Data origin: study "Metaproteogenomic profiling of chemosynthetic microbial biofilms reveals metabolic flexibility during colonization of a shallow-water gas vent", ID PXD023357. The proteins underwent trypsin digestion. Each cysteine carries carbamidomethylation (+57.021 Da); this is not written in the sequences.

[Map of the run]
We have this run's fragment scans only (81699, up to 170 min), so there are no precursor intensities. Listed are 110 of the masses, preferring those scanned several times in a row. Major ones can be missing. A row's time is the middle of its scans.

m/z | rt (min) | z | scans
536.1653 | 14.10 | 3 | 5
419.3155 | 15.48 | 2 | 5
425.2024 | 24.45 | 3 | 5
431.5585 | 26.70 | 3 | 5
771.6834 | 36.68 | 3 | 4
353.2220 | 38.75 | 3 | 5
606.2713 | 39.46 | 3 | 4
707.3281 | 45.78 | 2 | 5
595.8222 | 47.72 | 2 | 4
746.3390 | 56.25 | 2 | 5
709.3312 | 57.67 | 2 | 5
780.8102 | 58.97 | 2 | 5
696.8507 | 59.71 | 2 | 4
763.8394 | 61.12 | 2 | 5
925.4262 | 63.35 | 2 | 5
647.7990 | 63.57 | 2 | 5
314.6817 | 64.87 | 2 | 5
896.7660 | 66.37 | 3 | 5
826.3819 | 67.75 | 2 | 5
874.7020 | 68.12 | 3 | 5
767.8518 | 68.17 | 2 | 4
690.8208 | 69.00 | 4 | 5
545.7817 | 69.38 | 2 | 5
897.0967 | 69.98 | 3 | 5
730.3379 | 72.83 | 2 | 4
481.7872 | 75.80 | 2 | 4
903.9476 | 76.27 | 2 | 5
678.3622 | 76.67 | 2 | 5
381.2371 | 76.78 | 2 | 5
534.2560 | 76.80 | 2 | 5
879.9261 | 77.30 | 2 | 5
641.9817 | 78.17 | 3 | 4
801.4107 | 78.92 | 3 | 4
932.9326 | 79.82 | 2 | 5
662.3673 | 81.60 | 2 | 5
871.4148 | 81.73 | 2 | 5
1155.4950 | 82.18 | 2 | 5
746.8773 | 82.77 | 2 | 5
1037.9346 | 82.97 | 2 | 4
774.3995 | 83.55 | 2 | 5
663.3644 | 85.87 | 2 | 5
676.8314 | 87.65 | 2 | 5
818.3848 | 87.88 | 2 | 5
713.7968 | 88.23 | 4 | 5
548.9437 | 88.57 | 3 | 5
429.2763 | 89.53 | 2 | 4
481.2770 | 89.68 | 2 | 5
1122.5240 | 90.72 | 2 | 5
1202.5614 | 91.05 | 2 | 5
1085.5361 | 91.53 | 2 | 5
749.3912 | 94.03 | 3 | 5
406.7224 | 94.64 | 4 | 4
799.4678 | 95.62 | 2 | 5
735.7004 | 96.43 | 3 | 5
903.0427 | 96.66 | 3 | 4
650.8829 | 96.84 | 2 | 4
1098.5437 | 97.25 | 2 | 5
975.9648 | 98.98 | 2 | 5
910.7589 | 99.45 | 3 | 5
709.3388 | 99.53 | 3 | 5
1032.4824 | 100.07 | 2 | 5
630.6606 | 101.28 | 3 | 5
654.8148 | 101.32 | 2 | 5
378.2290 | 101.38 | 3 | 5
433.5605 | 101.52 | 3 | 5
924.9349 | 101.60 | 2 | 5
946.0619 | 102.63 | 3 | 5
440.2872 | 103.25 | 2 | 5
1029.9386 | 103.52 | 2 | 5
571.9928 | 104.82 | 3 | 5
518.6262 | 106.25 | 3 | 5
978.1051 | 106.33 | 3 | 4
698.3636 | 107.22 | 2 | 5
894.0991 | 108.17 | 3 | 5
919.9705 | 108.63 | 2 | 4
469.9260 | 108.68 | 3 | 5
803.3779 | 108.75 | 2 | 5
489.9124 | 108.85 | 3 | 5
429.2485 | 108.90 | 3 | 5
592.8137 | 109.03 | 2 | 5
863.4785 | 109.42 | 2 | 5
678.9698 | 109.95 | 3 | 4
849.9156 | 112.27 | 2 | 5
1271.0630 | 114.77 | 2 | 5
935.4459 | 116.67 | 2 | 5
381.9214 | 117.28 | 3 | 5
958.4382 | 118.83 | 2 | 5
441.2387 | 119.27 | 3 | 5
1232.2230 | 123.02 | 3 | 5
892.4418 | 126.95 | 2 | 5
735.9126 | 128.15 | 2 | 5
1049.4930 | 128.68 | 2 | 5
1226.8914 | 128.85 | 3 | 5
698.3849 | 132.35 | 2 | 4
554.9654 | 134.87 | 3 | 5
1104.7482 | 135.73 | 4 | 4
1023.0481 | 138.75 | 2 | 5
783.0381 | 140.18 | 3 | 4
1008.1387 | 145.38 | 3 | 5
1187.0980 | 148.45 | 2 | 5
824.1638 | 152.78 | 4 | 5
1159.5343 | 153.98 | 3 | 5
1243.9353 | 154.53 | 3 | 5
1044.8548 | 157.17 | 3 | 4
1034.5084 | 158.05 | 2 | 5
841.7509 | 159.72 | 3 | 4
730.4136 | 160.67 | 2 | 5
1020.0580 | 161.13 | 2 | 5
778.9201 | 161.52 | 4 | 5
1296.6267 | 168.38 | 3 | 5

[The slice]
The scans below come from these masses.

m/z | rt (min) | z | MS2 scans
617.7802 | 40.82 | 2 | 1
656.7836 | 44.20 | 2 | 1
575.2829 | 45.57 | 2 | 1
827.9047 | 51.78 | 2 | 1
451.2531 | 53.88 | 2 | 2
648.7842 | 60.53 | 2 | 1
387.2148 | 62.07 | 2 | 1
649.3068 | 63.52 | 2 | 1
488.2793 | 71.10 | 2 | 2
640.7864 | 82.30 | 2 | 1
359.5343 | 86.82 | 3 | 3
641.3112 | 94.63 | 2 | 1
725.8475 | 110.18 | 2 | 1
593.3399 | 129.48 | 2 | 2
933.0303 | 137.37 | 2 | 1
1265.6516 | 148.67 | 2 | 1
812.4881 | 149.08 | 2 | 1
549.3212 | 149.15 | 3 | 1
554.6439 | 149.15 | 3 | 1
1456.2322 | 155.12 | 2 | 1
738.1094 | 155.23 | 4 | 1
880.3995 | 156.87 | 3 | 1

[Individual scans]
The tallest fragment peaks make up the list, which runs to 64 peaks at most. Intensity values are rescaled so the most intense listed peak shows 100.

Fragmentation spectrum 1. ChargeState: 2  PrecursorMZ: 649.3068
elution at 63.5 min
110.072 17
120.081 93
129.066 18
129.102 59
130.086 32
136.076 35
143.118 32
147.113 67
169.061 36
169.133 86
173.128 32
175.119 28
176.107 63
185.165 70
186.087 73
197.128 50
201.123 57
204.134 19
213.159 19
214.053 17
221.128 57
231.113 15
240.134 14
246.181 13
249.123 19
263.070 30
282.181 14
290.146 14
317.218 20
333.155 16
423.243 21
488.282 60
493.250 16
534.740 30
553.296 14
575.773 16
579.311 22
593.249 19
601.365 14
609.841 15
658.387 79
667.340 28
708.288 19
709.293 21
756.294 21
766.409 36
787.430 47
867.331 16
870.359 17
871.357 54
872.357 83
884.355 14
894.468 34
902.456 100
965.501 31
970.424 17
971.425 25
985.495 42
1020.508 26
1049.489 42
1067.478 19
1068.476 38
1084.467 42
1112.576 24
Marked peaks: y(9) = 902.456 | Imm-F = 120.081 | y(7) = 658.387 | y(1) = 147.113 | y(5) = 488.282 | y(1)-H2O = 129.102 | a(2) = 221.128 | y(8) = 787.430 | y(10)-CH4SO = 985.495 | y(10) = 1049.489 | y(1)-NH3 = 130.086 | y(3) = 317.218 | b(2) = 249.123 | y(11)++ = 575.773 | b(2)-H2O = 231.113 | y(6) = 601.365 | y(2) = 246.181
Proposed peptide: FTM[+15.9949]DEGLGNAVK
Estimated probability: 99%
Close rivals: none close

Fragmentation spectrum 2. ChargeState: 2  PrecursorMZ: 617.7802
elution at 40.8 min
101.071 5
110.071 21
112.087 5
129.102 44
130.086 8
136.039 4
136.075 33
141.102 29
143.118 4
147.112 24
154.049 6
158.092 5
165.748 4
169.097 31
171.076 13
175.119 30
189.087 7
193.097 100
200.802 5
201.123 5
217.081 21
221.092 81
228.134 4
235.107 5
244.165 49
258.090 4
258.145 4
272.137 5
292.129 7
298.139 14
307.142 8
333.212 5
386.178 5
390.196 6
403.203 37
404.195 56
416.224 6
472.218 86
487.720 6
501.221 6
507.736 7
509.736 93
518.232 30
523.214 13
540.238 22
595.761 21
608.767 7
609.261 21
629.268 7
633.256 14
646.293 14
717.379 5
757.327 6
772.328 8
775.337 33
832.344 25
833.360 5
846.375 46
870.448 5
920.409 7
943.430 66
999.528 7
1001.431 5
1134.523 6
Marked peaks: no ion series assigned
Proposed peptide: unknown

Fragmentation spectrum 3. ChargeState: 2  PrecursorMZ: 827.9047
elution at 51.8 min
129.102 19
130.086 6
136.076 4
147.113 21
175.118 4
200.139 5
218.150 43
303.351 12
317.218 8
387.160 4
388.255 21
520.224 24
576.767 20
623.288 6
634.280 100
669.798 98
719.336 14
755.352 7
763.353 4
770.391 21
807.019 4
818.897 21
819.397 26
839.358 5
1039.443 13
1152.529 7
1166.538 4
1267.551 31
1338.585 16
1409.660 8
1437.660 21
Marked peaks: b(11)++ = 634.280 | b(12)++ = 669.798 | y(2) = 218.150 | b(11) = 1267.551 | parent-NH3++ = 819.397 | b(9)++ = 520.224 | y(4) = 388.255 | parent-H2O++ = 818.897 | y(1) = 147.113 | b(13) = 1437.660 | y(14)++ = 770.391 | b(10)++ = 576.767 | y(1)-H2O = 129.102 | b(12) = 1338.585 | b(13)++ = 719.336 | b(9) = 1039.443 | a(13) = 1409.660 | y(3) = 317.218 | b(10) = 1152.529 | y(1)-NH3 = 130.086 | b(5) = 623.288 | b(7) = 839.358 | y(2)-H2O = 200.139 | b(3) = 387.160
Proposed peptide: DRDVHSEAELDAVAK
Estimated probability: 99%
Close rivals: none close

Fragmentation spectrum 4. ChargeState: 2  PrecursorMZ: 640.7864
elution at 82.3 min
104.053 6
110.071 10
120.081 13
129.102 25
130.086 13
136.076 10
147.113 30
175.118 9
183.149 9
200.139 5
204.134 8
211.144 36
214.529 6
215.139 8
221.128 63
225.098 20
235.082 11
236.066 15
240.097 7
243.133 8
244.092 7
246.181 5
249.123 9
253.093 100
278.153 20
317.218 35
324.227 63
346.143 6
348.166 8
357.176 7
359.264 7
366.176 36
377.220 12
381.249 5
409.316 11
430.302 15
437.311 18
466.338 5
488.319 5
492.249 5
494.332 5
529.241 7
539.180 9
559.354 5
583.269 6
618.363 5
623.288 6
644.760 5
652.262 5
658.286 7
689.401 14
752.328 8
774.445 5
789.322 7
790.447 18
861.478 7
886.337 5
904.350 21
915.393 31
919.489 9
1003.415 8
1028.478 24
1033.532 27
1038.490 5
Marked peaks: b(2) = 253.093 | b(3) = 366.176 | y(7) = 915.393 | y(1) = 147.113 | y(1)-H2O = 129.102 | y(8) = 1028.478 | b(7) = 904.350 | y(2) = 278.153 | a(2) = 225.098 | y(1)-NH3 = 130.086 | y(3) = 377.220 | b(2)-H2O = 235.082 | Imm-Y = 136.076 | Imm-H = 110.071 | internal YEMD = 539.180 | y(6) = 752.328 | b(3)-H2O = 348.166 | b(8) = 1003.415 | b(5) = 658.286 | b(6) = 789.322 | b(4) = 529.241 | y(5) = 623.288 | Imm-M = 104.053 | y(9)++ = 583.269 | internal MDV = 346.143 | y(4) = 492.249 | b(7)-H2O = 886.337
Proposed peptide: DHLYEMDVMK
Estimated probability: 99%
Close rivals: none close

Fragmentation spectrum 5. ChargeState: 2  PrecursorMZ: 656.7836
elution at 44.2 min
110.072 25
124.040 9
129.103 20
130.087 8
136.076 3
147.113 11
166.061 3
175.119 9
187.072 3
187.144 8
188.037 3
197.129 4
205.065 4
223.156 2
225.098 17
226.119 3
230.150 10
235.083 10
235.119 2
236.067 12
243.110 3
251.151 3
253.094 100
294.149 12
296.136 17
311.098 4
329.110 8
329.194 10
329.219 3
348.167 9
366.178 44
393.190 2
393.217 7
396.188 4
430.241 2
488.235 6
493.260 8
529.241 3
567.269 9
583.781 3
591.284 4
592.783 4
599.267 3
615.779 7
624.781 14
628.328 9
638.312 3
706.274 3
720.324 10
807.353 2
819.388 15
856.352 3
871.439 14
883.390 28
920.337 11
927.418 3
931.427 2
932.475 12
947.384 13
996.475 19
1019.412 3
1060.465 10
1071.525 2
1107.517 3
Relative to scan 4, the neutral mass is about 31.99 Da heavier. Recurring here: scan 4's b(2), b(3), b(4) and y(1). Shifted by that mass, divided by the ion's charge: scan 4's y(7) to 947.384, y(8) to 1060.465, y(9)++ to 599.267.
Marked peaks: b(2) = 253.094 | b(3) = 366.178 | y(7)-CH4SO = 883.390 | Imm-H = 110.072 | y(1)-H2O = 129.103 | y(8)-CH4SO = 996.475 | a(2) = 225.098 | parent-CH4SO++ = 624.781 | y(7) = 947.384 | y(2) = 294.149 | y(1) = 147.113 | b(7) = 920.337 | b(2)-H2O = 235.083 | y(2)-CH4SO = 230.150 | y(6)-CH4SO = 720.324 | y(8) = 1060.465 | b(3)-H2O = 348.167 | y(9)-CH4SO++ = 567.269 | y(1)-NH3 = 130.087 | y(3) = 393.217 | y(5)-CH4SO = 591.284 | Imm-Y = 136.076 | b(4) = 529.241 | b(8) = 1019.412 | b(7)-CH4SO = 856.352 | internal HL = 251.151 | y(3)-CH4SO = 329.219 | y(9)++ = 599.267 | internal HL-CO = 223.156
Proposed peptide: DHLYEM[+15.9949]DVM[+15.9949]K
Estimated probability: 99%
Close rivals: none close

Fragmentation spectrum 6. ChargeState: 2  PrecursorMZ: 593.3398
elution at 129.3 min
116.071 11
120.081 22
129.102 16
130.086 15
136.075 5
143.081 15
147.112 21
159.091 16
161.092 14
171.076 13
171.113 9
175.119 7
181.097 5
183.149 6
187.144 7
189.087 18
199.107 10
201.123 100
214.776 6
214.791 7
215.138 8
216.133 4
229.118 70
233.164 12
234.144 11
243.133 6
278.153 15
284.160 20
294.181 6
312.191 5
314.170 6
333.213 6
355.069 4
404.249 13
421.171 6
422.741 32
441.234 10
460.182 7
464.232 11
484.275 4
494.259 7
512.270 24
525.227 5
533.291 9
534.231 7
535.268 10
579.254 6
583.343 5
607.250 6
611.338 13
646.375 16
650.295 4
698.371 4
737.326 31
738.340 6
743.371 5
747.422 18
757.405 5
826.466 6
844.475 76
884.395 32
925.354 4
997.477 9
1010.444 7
Marked peaks: a(2) = 201.123 | y(8) = 844.475 | b(2) = 229.118 | y(8)++ = 422.741 | internal PTLEA = 512.270 | y(1) = 147.112 | y(7) = 747.422 | y(1)-H2O = 129.102 | y(6) = 646.375 | y(1)-NH3 = 130.086 | y(4) = 404.249 | internal PTLEAV = 611.338 | y(2) = 234.144 | internal PTLE = 441.234 | internal PT = 199.107 | y(5) = 533.291 | internal AV = 171.113 | internal TL = 215.138 | internal TL-CO = 187.144 | internal LEA = 314.170 | y(8)-H2O = 826.466 | internal LE = 243.133 | y(3) = 333.213 | internal LPT-H2O = 294.181 | internal LPT = 312.191 | internal PT-H2O = 181.097 | y(2)-H2O = 216.133
Proposed peptide: DLLPTLEAVSK
Estimated probability: 99%
Close rivals: none close

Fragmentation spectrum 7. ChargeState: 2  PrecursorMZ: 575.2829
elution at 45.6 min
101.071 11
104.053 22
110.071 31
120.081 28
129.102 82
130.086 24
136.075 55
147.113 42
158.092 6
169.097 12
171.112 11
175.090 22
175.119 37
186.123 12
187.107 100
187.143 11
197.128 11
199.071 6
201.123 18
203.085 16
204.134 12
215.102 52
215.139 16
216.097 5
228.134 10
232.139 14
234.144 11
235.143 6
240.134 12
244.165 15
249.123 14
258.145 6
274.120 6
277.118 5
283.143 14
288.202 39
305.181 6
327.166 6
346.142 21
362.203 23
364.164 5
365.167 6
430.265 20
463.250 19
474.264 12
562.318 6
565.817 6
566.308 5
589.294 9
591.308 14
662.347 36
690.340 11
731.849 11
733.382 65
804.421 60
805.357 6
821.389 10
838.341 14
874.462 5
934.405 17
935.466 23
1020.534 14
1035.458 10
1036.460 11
Marked peaks: a(2) = 187.107 | y(1)-H2O = 129.102 | y(8) = 733.382 | y(9) = 804.421 | b(2) = 215.102 | y(1) = 147.113 | y(7) = 662.347 | y(1)-NH3 = 130.086 | y(10) = 935.466 | y(4) = 362.203 | Imm-M = 104.053 | internal MA-CO = 175.090 | b(3) = 346.142 | y(5) = 463.250 | internal MA = 203.085 | y(6) = 591.308 | y(2) = 204.134 | y(2)-H2O = 186.123 | Imm-Q = 101.071 | internal MAA = 274.120 | y(3) = 305.181 | internal GTG = 216.097
Proposed peptide: DVMAAAQTGTGK
Estimated probability: 99%
Close rivals: none close

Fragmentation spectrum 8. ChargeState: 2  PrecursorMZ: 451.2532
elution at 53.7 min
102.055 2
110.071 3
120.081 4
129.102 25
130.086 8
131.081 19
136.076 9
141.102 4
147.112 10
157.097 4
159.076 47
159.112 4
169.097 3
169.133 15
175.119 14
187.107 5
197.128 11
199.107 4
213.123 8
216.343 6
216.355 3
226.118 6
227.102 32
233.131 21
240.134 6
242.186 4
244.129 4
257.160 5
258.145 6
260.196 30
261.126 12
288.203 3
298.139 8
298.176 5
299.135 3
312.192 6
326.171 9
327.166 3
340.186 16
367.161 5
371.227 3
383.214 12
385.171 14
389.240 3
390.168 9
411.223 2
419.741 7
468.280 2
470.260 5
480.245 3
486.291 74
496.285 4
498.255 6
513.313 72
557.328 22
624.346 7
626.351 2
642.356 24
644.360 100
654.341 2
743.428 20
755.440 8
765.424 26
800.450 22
Marked peaks: y(6) = 644.360 | y(4) = 486.291 | y(2) = 260.196 | y(1)-H2O = 129.102 | y(5) = 557.328 | internal PEI = 340.186 | internal ESAP = 385.171 | y(1) = 147.112 | y(1)-NH3 = 130.086 | internal APE = 298.139 | b(2) = 258.145 | b(2)-H2O = 240.134 | y(2)-H2O = 242.186 | y(3)-H2O = 371.227 | b(3)-H2O = 327.166 | y(3) = 389.240 | y(6)-H2O = 626.351 | internal APEI = 411.223 | y(4)-H2O = 468.280 | Imm-E = 102.055
Proposed peptide: KESAPEIK
Estimated probability: 95%
Close rivals: none close

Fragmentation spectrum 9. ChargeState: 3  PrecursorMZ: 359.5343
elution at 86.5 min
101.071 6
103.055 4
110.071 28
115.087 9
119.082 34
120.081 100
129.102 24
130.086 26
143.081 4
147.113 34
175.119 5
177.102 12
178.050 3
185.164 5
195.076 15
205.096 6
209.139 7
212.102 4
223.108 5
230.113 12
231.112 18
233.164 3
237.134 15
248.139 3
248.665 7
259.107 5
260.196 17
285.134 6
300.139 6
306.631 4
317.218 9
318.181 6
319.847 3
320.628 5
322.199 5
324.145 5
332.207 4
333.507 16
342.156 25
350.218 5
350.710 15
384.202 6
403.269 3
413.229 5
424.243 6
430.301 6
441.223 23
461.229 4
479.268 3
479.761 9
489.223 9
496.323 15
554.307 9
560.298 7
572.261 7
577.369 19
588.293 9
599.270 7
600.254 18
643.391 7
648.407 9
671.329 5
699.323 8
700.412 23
Marked peaks: no ion series assigned
Proposed peptide: unidentified

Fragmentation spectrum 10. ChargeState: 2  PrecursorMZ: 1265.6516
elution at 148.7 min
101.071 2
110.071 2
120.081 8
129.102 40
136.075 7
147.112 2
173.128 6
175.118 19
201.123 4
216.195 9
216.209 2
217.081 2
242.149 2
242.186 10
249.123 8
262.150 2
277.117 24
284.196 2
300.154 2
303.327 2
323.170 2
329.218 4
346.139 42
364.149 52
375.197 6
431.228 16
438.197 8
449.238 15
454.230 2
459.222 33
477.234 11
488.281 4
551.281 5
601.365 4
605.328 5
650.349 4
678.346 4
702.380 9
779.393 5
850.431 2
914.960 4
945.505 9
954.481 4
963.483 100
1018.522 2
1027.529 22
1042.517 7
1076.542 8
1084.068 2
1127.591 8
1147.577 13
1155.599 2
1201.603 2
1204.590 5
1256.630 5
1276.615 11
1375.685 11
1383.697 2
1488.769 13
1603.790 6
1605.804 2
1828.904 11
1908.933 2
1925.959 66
Marked peaks: y(17)++ = 963.483 | y(17) = 1925.959 | b(3) = 364.149 | b(3)-H2O = 346.139 | b(4)-H2O = 459.222 | b(2) = 277.117 | y(18)++ = 1027.529 | y(1) = 175.118 | a(4) = 449.238 | y(13) = 1488.769 | y(10) = 1147.577 | y(11) = 1276.615 | b(4) = 477.234 | y(12) = 1375.685 | y(16) = 1828.904 | internal IK = 242.186 | y(8) = 945.505 | b(6) = 702.380 | Imm-F = 120.081 | y(20)++ = 1127.591 | internal PPQD = 438.197 | a(2) = 249.123 | y(9) = 1076.542 | b(9) = 1042.517 | internal SI-CO = 173.128 | y(14) = 1603.790 | y(3) = 375.197 | internal PPQDI = 551.281 | b(5) = 605.328 | parent-H2O++ = 1256.630 | internal PPQDIV = 650.349 | y(16)++ = 914.960 | y(4) = 488.281 | internal SIK = 329.218 | y(5) = 601.365 | internal SI = 201.123 | y(17)-H2O++ = 954.481 | internal PQDI = 454.230 | Imm-Q = 101.071 | y(17)-NH3 = 1908.933 | b(10) = 1155.599 | internal VEA = 300.154 | internal PPQ = 323.170 | internal ES = 217.081 | y(18)-H2O++ = 1018.522 | y(19)++ = 1084.068
Proposed peptide: FESIKPPQDIVEAMSQEIIAER
Estimated probability: 99%
Close rivals: none close

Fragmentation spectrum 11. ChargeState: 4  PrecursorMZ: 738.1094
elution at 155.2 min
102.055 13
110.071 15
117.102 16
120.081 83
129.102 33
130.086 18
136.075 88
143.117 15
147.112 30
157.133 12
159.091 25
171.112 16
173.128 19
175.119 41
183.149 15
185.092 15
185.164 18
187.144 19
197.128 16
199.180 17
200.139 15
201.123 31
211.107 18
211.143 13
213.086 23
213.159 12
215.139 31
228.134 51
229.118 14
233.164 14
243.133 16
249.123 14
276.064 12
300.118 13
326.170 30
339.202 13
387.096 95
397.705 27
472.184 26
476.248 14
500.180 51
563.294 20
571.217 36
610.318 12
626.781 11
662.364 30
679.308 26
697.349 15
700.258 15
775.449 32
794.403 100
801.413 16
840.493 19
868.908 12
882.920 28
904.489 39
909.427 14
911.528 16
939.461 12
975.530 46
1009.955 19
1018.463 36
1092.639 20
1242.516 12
Marked peaks: y(7) = 794.403 | Imm-Y = 136.075 | Imm-F = 120.081 | b(2) = 228.134 | y(18)++ = 1018.463 | y(1)-H2O = 129.102 | internal PDL = 326.170 | y(1) = 147.112 | y(7)++ = 397.705 | y(18)-NH3++ = 1009.955 | b(2)-NH3 = 211.107 | y(1)-NH3 = 130.086 | b(7) = 801.413 | y(6) = 697.349 | a(2) = 200.139 | y(8) = 909.427 | b(4) = 476.248 | internal PSD = 300.118 | y(15)++ = 868.908 | y(5) = 610.318
Proposed peptide: VQFTPDLLPSDIIGTEIYDPSTNTFK + a potassium ion in place of a proton (+37.956 Da) (site open)
Estimated probability: 40%
Close rivals: none close

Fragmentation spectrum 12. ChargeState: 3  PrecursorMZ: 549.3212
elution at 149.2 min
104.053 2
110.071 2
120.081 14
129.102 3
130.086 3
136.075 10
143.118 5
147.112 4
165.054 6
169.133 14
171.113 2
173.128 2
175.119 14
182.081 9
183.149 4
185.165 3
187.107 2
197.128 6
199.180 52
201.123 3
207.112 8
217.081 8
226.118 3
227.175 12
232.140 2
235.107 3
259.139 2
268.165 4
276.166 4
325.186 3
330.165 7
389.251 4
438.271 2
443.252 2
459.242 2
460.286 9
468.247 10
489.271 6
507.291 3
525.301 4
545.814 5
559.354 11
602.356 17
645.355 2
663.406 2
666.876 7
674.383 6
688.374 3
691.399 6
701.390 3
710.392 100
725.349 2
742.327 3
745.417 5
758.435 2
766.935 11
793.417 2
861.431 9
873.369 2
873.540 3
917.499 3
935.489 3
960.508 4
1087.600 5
Marked peaks: no ion series assigned
Proposed peptide: no confident match

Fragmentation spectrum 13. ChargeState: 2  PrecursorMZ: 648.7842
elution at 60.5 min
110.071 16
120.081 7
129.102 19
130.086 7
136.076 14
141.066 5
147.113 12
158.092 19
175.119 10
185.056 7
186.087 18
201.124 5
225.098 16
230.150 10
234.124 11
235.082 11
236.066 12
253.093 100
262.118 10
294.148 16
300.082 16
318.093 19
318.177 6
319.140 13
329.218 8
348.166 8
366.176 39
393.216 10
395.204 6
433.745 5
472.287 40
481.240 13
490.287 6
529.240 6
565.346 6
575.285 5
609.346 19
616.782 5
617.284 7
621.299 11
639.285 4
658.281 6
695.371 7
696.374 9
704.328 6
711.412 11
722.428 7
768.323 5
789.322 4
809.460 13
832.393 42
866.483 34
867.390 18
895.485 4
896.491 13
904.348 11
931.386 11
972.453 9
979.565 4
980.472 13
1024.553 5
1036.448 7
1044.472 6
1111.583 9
Compared with scan 5, this peptide measures about 16.00 Da lighter. Recurring here: scan 5's b(2), b(3), b(4), y(1), y(2) and y(3). Moved by the same mass: that scan's b(7) to 904.348, y(7) to 931.386, y(8) to 1044.472.
Marked peaks: b(2) = 253.093 | b(3) = 366.176 | y(1)-H2O = 129.102 | y(7)-CH4SO = 867.390 | Imm-H = 110.071 | a(2) = 225.098 | y(2) = 294.148 | Imm-Y = 136.076 | y(8)-CH4SO = 980.472 | y(1) = 147.113 | b(2)-H2O = 235.082 | b(7) = 904.348 | y(7) = 931.386 | y(3) = 393.216 | y(2)-CH4SO = 230.150 | b(3)-H2O = 348.166 | y(3)-CH4SO = 329.218 | y(1)-NH3 = 130.086 | b(4) = 529.240 | y(6)-CH4SO = 704.328 | b(5) = 658.281 | y(8) = 1044.472 | y(5)-CH4SO = 575.285 | y(6) = 768.323 | parent-CH4SO++ = 616.782 | y(5) = 639.285 | b(6) = 789.322
Proposed peptide: DHLYEMDVM[+15.9949]K
Estimated probability: 99%
Close rivals: none close
Looks chimeric with: NASQSITIYGNK [z=2] - b(2) = 186.087 | y(3) = 318.177 | y(4) = 481.240 | y(6) = 695.371 | y(8) = 895.485

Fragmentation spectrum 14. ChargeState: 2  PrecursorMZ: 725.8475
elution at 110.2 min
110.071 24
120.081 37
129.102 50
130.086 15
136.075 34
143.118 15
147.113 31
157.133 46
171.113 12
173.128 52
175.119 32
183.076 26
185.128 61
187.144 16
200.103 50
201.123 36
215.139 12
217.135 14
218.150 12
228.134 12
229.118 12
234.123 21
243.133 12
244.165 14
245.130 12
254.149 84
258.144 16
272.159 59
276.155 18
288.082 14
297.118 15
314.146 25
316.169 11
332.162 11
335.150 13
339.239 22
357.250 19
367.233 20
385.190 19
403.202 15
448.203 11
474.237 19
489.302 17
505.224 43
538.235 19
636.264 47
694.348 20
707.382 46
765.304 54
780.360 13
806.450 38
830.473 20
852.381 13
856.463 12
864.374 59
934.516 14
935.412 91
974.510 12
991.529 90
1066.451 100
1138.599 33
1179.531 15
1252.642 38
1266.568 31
Marked peaks: y(9) = 935.412 | b(2) = 185.128 | y(8) = 864.374 | y(7) = 765.304 | y(1)-H2O = 129.102 | y(6) = 636.264 | a(2) = 157.133 | y(5) = 505.224 | y(12) = 1266.568 | y(1) = 147.113 | y(2) = 276.155 | y(2)-H2O = 258.144 | y(1)-NH3 = 130.086 | internal AAIM[+15.9949] = 403.202 | y(4) = 448.203 | internal AIM[+15.9949] = 332.162
Proposed peptide: LAAIM[+15.9949]AVEMGGN[+0.9840]EK
Estimated probability: 98%
Close rivals: none close

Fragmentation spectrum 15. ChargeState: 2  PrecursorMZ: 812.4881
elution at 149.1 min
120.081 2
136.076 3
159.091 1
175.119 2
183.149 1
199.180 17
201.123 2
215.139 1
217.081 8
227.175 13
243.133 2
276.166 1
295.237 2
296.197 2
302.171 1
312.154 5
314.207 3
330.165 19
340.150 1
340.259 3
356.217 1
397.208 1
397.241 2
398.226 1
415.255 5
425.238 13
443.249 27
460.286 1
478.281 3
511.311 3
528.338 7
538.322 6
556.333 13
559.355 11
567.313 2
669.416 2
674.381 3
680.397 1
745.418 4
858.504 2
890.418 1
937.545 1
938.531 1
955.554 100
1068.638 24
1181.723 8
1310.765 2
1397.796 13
Marked peaks: y(9) = 955.554 | b(4) = 443.249 | y(10) = 1068.638 | internal ISE = 330.165 | a(2) = 199.180 | b(4)-H2O = 425.238 | y(13) = 1397.796 | b(5) = 556.333 | b(2) = 227.175 | y(5) = 559.355 | internal SE = 217.081 | y(11) = 1181.723 | a(5) = 528.338 | b(5)-H2O = 538.322 | internal ISE-H2O = 312.154 | a(4) = 415.255 | y(7) = 745.418 | y(9)++ = 478.281 | b(3) = 314.207 | y(6) = 674.381 | y(8) = 858.504 | y(12) = 1310.765 | internal EI = 243.133 | b(3)-H2O = 296.197 | y(1) = 175.119 | internal PLADVA = 567.313 | b(6) = 669.416 | internal IS = 201.123 | y(4) = 460.286 | y(2) = 276.166 | internal EII = 356.217 | internal IT = 215.139 | internal PLAD = 397.208 | y(9)-NH3 = 938.531 | y(9)-H2O = 937.545
Proposed peptide: LISEIIPLADVAITR
Estimated probability: 99%
Close rivals: none close

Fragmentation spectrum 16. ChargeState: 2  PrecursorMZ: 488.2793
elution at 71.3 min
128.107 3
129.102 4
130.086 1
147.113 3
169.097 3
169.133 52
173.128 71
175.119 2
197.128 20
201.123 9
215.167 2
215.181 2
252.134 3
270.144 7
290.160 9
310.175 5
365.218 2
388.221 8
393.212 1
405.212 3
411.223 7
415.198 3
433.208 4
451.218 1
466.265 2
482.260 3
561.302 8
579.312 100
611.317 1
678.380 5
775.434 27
Marked peaks: y(5) = 579.312 | a(2) = 173.128 | internal PV-CO = 169.133 | y(7) = 775.434 | internal PV = 197.128 | y(5)++ = 290.160 | b(2) = 201.123 | y(5)-H2O = 561.302 | y(7)++ = 388.221 | internal PAT = 270.144 | y(3) = 411.223 | y(2) = 310.175 | y(6) = 678.380 | internal PATY = 433.208 | y(1)-H2O = 129.102 | internal PA = 169.097 | internal PAT-H2O = 252.134 | y(4) = 482.260 | y(1) = 147.113 | internal PVPAT = 466.265 | internal PVPA = 365.218 | y(3)-H2O = 393.212 | y(1)-NH3 = 130.086
Proposed peptide: SIPVPATYK
Estimated probability: 99%
Close rivals: none close

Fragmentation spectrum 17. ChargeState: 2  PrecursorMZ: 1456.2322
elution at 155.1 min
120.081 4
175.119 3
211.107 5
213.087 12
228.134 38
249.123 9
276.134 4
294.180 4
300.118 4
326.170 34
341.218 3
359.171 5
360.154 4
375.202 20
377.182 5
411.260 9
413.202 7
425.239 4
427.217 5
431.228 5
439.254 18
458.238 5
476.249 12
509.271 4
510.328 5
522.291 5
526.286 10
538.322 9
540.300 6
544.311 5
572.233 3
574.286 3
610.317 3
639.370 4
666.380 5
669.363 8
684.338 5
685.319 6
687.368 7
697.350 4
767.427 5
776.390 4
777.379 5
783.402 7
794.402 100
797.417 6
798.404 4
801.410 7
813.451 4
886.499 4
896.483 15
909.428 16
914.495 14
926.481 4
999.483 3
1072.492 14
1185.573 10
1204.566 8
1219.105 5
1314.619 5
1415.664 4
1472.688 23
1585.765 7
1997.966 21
Marked peaks: y(7) = 794.402 | b(2) = 228.134 | internal PDL = 326.170 | y(13) = 1472.688 | y(18) = 1997.966 | b(3) = 375.202 | internal PDLL = 439.254 | y(8) = 909.428 | b(8)-H2O = 896.483 | b(8) = 914.495 | y(9) = 1072.492 | internal PD = 213.087 | b(4) = 476.249 | y(10) = 1185.573 | internal PSDII = 526.286 | internal FT = 249.123 | internal LLPS = 411.260 | b(7) = 801.410 | internal LPSD = 413.202 | b(7)-H2O = 783.402 | y(14) = 1585.765 | b(4)-H2O = 458.238 | internal TPDL = 427.217 | y(7)-NH3 = 777.379 | internal QFT-H2O = 359.171 | y(11) = 1314.619 | b(2)-NH3 = 211.107 | internal QFT = 377.182 | internal QF = 276.134 | y(12) = 1415.664 | y(7)-H2O = 776.390 | y(2) = 294.180 | y(6) = 697.350 | a(8) = 886.499 | internal PSD = 300.118 | y(4) = 509.271 | Imm-F = 120.081 | y(18)++ = 999.483 | y(5) = 610.317
Proposed peptide: VQFTPDLLPSDIIGTEIYDPSTNTFK
Estimated probability: 99%
Close rivals: none close

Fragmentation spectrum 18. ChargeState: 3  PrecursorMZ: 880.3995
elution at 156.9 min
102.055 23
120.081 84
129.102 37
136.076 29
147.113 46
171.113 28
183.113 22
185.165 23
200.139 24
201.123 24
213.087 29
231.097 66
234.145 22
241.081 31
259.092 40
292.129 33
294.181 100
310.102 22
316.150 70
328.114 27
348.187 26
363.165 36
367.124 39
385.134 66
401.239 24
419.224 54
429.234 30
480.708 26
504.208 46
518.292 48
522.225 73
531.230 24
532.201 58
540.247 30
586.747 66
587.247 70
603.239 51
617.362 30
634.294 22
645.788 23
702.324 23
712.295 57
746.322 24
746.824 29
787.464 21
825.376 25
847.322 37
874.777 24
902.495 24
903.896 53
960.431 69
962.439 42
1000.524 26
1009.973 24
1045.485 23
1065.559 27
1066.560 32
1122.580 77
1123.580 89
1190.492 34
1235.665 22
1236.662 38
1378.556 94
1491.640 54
Marked peaks: y(2) = 294.181 | y(12) = 1378.556 | Imm-F = 120.081 | internal LSD = 316.150 | y(17)++ = 960.431 | b(4)-H2O = 385.134 | a(2) = 231.097 | b(5)-H2O = 532.201 | y(6) = 712.295 | y(13) = 1491.640 | y(16)++ = 903.896 | b(6)-H2O = 603.239 | y(1) = 147.113 | y(8) = 962.439 | b(2) = 259.092 | y(1)-H2O = 129.102 | internal SGFA = 363.165 | internal SGF = 292.129 | b(2)-H2O = 241.081 | internal LSDI = 429.234 | y(4) = 540.247 | y(13)++ isotope = 746.824 | internal AV = 171.113 | b(3)-H2O = 328.114 | y(7) = 825.376 | y(13)++ = 746.322 | internal LS = 201.123 | y(18)++ = 1009.973 | a(1) = 102.055 | y(19)++ = 1045.485 | internal LS-H2O = 183.113
Proposed peptide: EESGFAVLSDILGDEDHLGDMDFK
Estimated probability: 99%
Close rivals: none close

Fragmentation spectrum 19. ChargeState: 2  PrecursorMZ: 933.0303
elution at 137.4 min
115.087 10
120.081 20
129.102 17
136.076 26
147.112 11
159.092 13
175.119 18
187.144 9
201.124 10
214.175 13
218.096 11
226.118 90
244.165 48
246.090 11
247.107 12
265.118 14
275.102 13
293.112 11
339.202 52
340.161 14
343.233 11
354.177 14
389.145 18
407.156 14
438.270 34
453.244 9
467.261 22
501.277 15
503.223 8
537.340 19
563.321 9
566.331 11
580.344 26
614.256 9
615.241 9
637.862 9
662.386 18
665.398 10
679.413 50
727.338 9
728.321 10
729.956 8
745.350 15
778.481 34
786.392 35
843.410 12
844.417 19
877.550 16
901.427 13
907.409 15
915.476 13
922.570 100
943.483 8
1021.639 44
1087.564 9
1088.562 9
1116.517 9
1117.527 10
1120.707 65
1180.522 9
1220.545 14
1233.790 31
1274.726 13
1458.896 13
Marked peaks: y(9) = 922.570 | y(11) = 1120.707 | internal PQI = 339.202 | y(2) = 244.165 | y(10) = 1021.639 | internal PQIV = 438.270 | y(12) = 1233.790 | Imm-Y = 136.076 | internal PAANII = 580.344 | internal PAANI = 467.261 | b(7) = 844.417 | internal PQIVV = 537.340 | b(3)-H2O = 389.145 | y(1)-H2O = 129.102 | b(6) = 745.350 | internal NPQ = 340.161 | b(3) = 407.156 | a(2) = 265.118 | internal PAAN = 354.177 | y(14) = 1458.896 | b(2)-H2O = 275.102 | b(2) = 293.112 | y(1) = 147.112 | y(3) = 343.233 | b(6)-NH3 = 728.321 | b(6)-H2O = 727.338 | b(5)-NH3 = 615.241 | b(5)-H2O = 614.256 | internal NPQI = 453.244 | b(8) = 943.483 | internal YNPQ = 503.223 | y(14)++ = 729.956
Proposed peptide: EYNPQIVVPAANIIVPK
Estimated probability: 99%
Close rivals: none close

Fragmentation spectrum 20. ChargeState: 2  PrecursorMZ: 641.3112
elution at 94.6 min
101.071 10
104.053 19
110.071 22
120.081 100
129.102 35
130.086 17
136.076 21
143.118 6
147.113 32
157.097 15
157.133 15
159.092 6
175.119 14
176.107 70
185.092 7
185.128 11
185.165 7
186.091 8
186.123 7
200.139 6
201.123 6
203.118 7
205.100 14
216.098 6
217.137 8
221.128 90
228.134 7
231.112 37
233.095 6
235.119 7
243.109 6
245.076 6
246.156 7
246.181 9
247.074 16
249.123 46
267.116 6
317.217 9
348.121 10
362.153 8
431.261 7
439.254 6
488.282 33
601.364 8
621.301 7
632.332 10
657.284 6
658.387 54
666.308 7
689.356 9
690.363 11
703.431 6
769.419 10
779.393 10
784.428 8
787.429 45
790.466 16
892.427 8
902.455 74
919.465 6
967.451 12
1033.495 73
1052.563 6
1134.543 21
Relative to scan 1, this peptide measures about 15.99 Da lighter. The peaks in common include that scan's y(1), y(2), y(3), y(5), y(6), y(7), y(8) and y(9). Moved by the same mass: scan 1's y(10) to 1033.495.
Marked peaks: Imm-F = 120.081 | a(2) = 221.128 | y(9) = 902.455 | y(10) = 1033.495 | y(7) = 658.387 | b(2) = 249.123 | y(8) = 787.429 | b(2)-H2O = 231.112 | y(1)-H2O = 129.102 | y(5) = 488.282 | y(1) = 147.113 | y(11) = 1134.543 | Imm-M = 104.053 | y(1)-NH3 = 130.086 | internal MD = 247.074 | internal TM-CO = 205.100 | y(8)-H2O = 769.419 | internal TMD = 348.121 | y(2) = 246.181 | y(3) = 317.217 | y(6) = 601.364 | b(3)-H2O = 362.153 | y(4) = 431.261 | internal GLG = 228.134 | internal GNA = 243.109 | internal TM = 233.095 | internal DE = 245.076
Proposed peptide: FTMDEGLGNAVK
Estimated probability: 99%
Close rivals: none close

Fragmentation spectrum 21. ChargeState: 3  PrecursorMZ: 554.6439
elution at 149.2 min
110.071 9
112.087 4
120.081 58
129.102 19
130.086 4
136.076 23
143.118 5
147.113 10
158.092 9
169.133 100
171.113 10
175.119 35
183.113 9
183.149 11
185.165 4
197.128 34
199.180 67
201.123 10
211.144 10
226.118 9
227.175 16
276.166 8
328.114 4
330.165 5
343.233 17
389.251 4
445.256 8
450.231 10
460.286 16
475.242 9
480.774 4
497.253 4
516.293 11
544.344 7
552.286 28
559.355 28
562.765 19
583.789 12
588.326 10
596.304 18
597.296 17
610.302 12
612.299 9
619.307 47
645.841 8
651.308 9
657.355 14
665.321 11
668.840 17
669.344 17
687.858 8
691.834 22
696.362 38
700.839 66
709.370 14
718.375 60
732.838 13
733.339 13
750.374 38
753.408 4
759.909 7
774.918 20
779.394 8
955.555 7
Relative to scan 15, the neutral mass is about 37.95 Da heavier. Shared peaks include scan 15's b(2), y(1), y(2), y(4), y(5) and y(9).
Marked peaks: a(2) = 199.180 | y(13)++ = 718.375 | y(1) = 175.119 | y(5) = 559.355 | y(14)++ = 774.918 | b(2) = 227.175 | y(4) = 460.286 | y(6)-NH3 = 657.355 | y(13)-H2O++ = 709.370 | y(1)-NH3 = 158.092 | y(2) = 276.166 | y(9) = 955.555 | y(3) = 389.251 | Imm-R-NH3 = 112.087
Proposed peptide: LISEIIPLADVAITR with a calcium ion in place of two protons (+37.947 Da) (unlocalised)
Estimated probability: 90%
Close rivals: none close

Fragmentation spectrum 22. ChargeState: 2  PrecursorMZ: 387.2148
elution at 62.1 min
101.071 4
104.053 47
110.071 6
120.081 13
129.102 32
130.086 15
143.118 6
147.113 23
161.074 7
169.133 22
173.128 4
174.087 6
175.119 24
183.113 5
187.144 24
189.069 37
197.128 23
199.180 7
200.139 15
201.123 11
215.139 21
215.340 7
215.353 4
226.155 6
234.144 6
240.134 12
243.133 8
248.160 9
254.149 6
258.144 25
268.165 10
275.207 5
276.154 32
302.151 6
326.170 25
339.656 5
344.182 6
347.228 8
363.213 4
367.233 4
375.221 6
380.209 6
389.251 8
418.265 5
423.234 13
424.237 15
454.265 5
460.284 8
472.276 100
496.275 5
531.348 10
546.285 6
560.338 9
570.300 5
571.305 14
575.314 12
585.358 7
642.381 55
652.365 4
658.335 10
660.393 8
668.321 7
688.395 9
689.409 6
Marked peaks: y(4) = 472.276 | y(6) = 642.381 | Imm-M = 104.053 | b(2) = 189.069 | y(1)-H2O = 129.102 | y(2) = 276.154 | y(2)-H2O = 258.144 | internal PVE = 326.170 | internal PV = 197.128 | y(1) = 147.113 | internal PV-CO = 169.133 | y(1)-NH3 = 130.086 | internal GLP = 268.165 | y(5) = 585.358 | a(2) = 161.074 | y(3) = 375.221 | b(3) = 302.151 | y(4)-H2O = 454.265 | internal GLPV = 367.233
Proposed peptide: MGLPVEK
Estimated probability: 95%
Close rivals: none close

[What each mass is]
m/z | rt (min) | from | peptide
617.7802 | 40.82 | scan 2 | unlabelled
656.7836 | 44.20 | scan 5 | DHLYEM[+15.9949]DVM[+15.9949]K
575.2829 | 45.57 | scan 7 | DVMAAAQTGTGK
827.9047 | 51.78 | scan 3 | DRDVHSEAELDAVAK
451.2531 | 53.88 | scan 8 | KESAPEIK
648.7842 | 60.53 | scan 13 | DHLYEMDVM[+15.9949]K
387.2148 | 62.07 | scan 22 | MGLPVEK
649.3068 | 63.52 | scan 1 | FTM[+15.9949]DEGLGNAVK
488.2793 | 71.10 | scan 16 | SIPVPATYK
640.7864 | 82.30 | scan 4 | DHLYEMDVMK
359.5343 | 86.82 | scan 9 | unlabelled
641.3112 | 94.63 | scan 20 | FTMDEGLGNAVK
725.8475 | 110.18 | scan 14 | LAAIM[+15.9949]AVEMGGN[+0.9840]EK
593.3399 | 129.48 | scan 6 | DLLPTLEAVSK
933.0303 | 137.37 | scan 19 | EYNPQIVVPAANIIVPK
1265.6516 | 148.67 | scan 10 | FESIKPPQDIVEAMSQEIIAER
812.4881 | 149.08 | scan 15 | LISEIIPLADVAITR
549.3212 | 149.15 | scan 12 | unlabelled
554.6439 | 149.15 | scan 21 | LISEIIPLADVAITR, carrying a calcium ion in place of two protons (+37.947 Da) at an undetermined site
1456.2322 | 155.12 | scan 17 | VQFTPDLLPSDIIGTEIYDPSTNTFK
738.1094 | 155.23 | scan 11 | VQFTPDLLPSDIIGTEIYDPSTNTFK with a potassium ion in place of a proton (+37.956 Da); the site is not settled (only a guess)
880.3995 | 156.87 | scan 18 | EESGFAVLSDILGDEDHLGDMDFK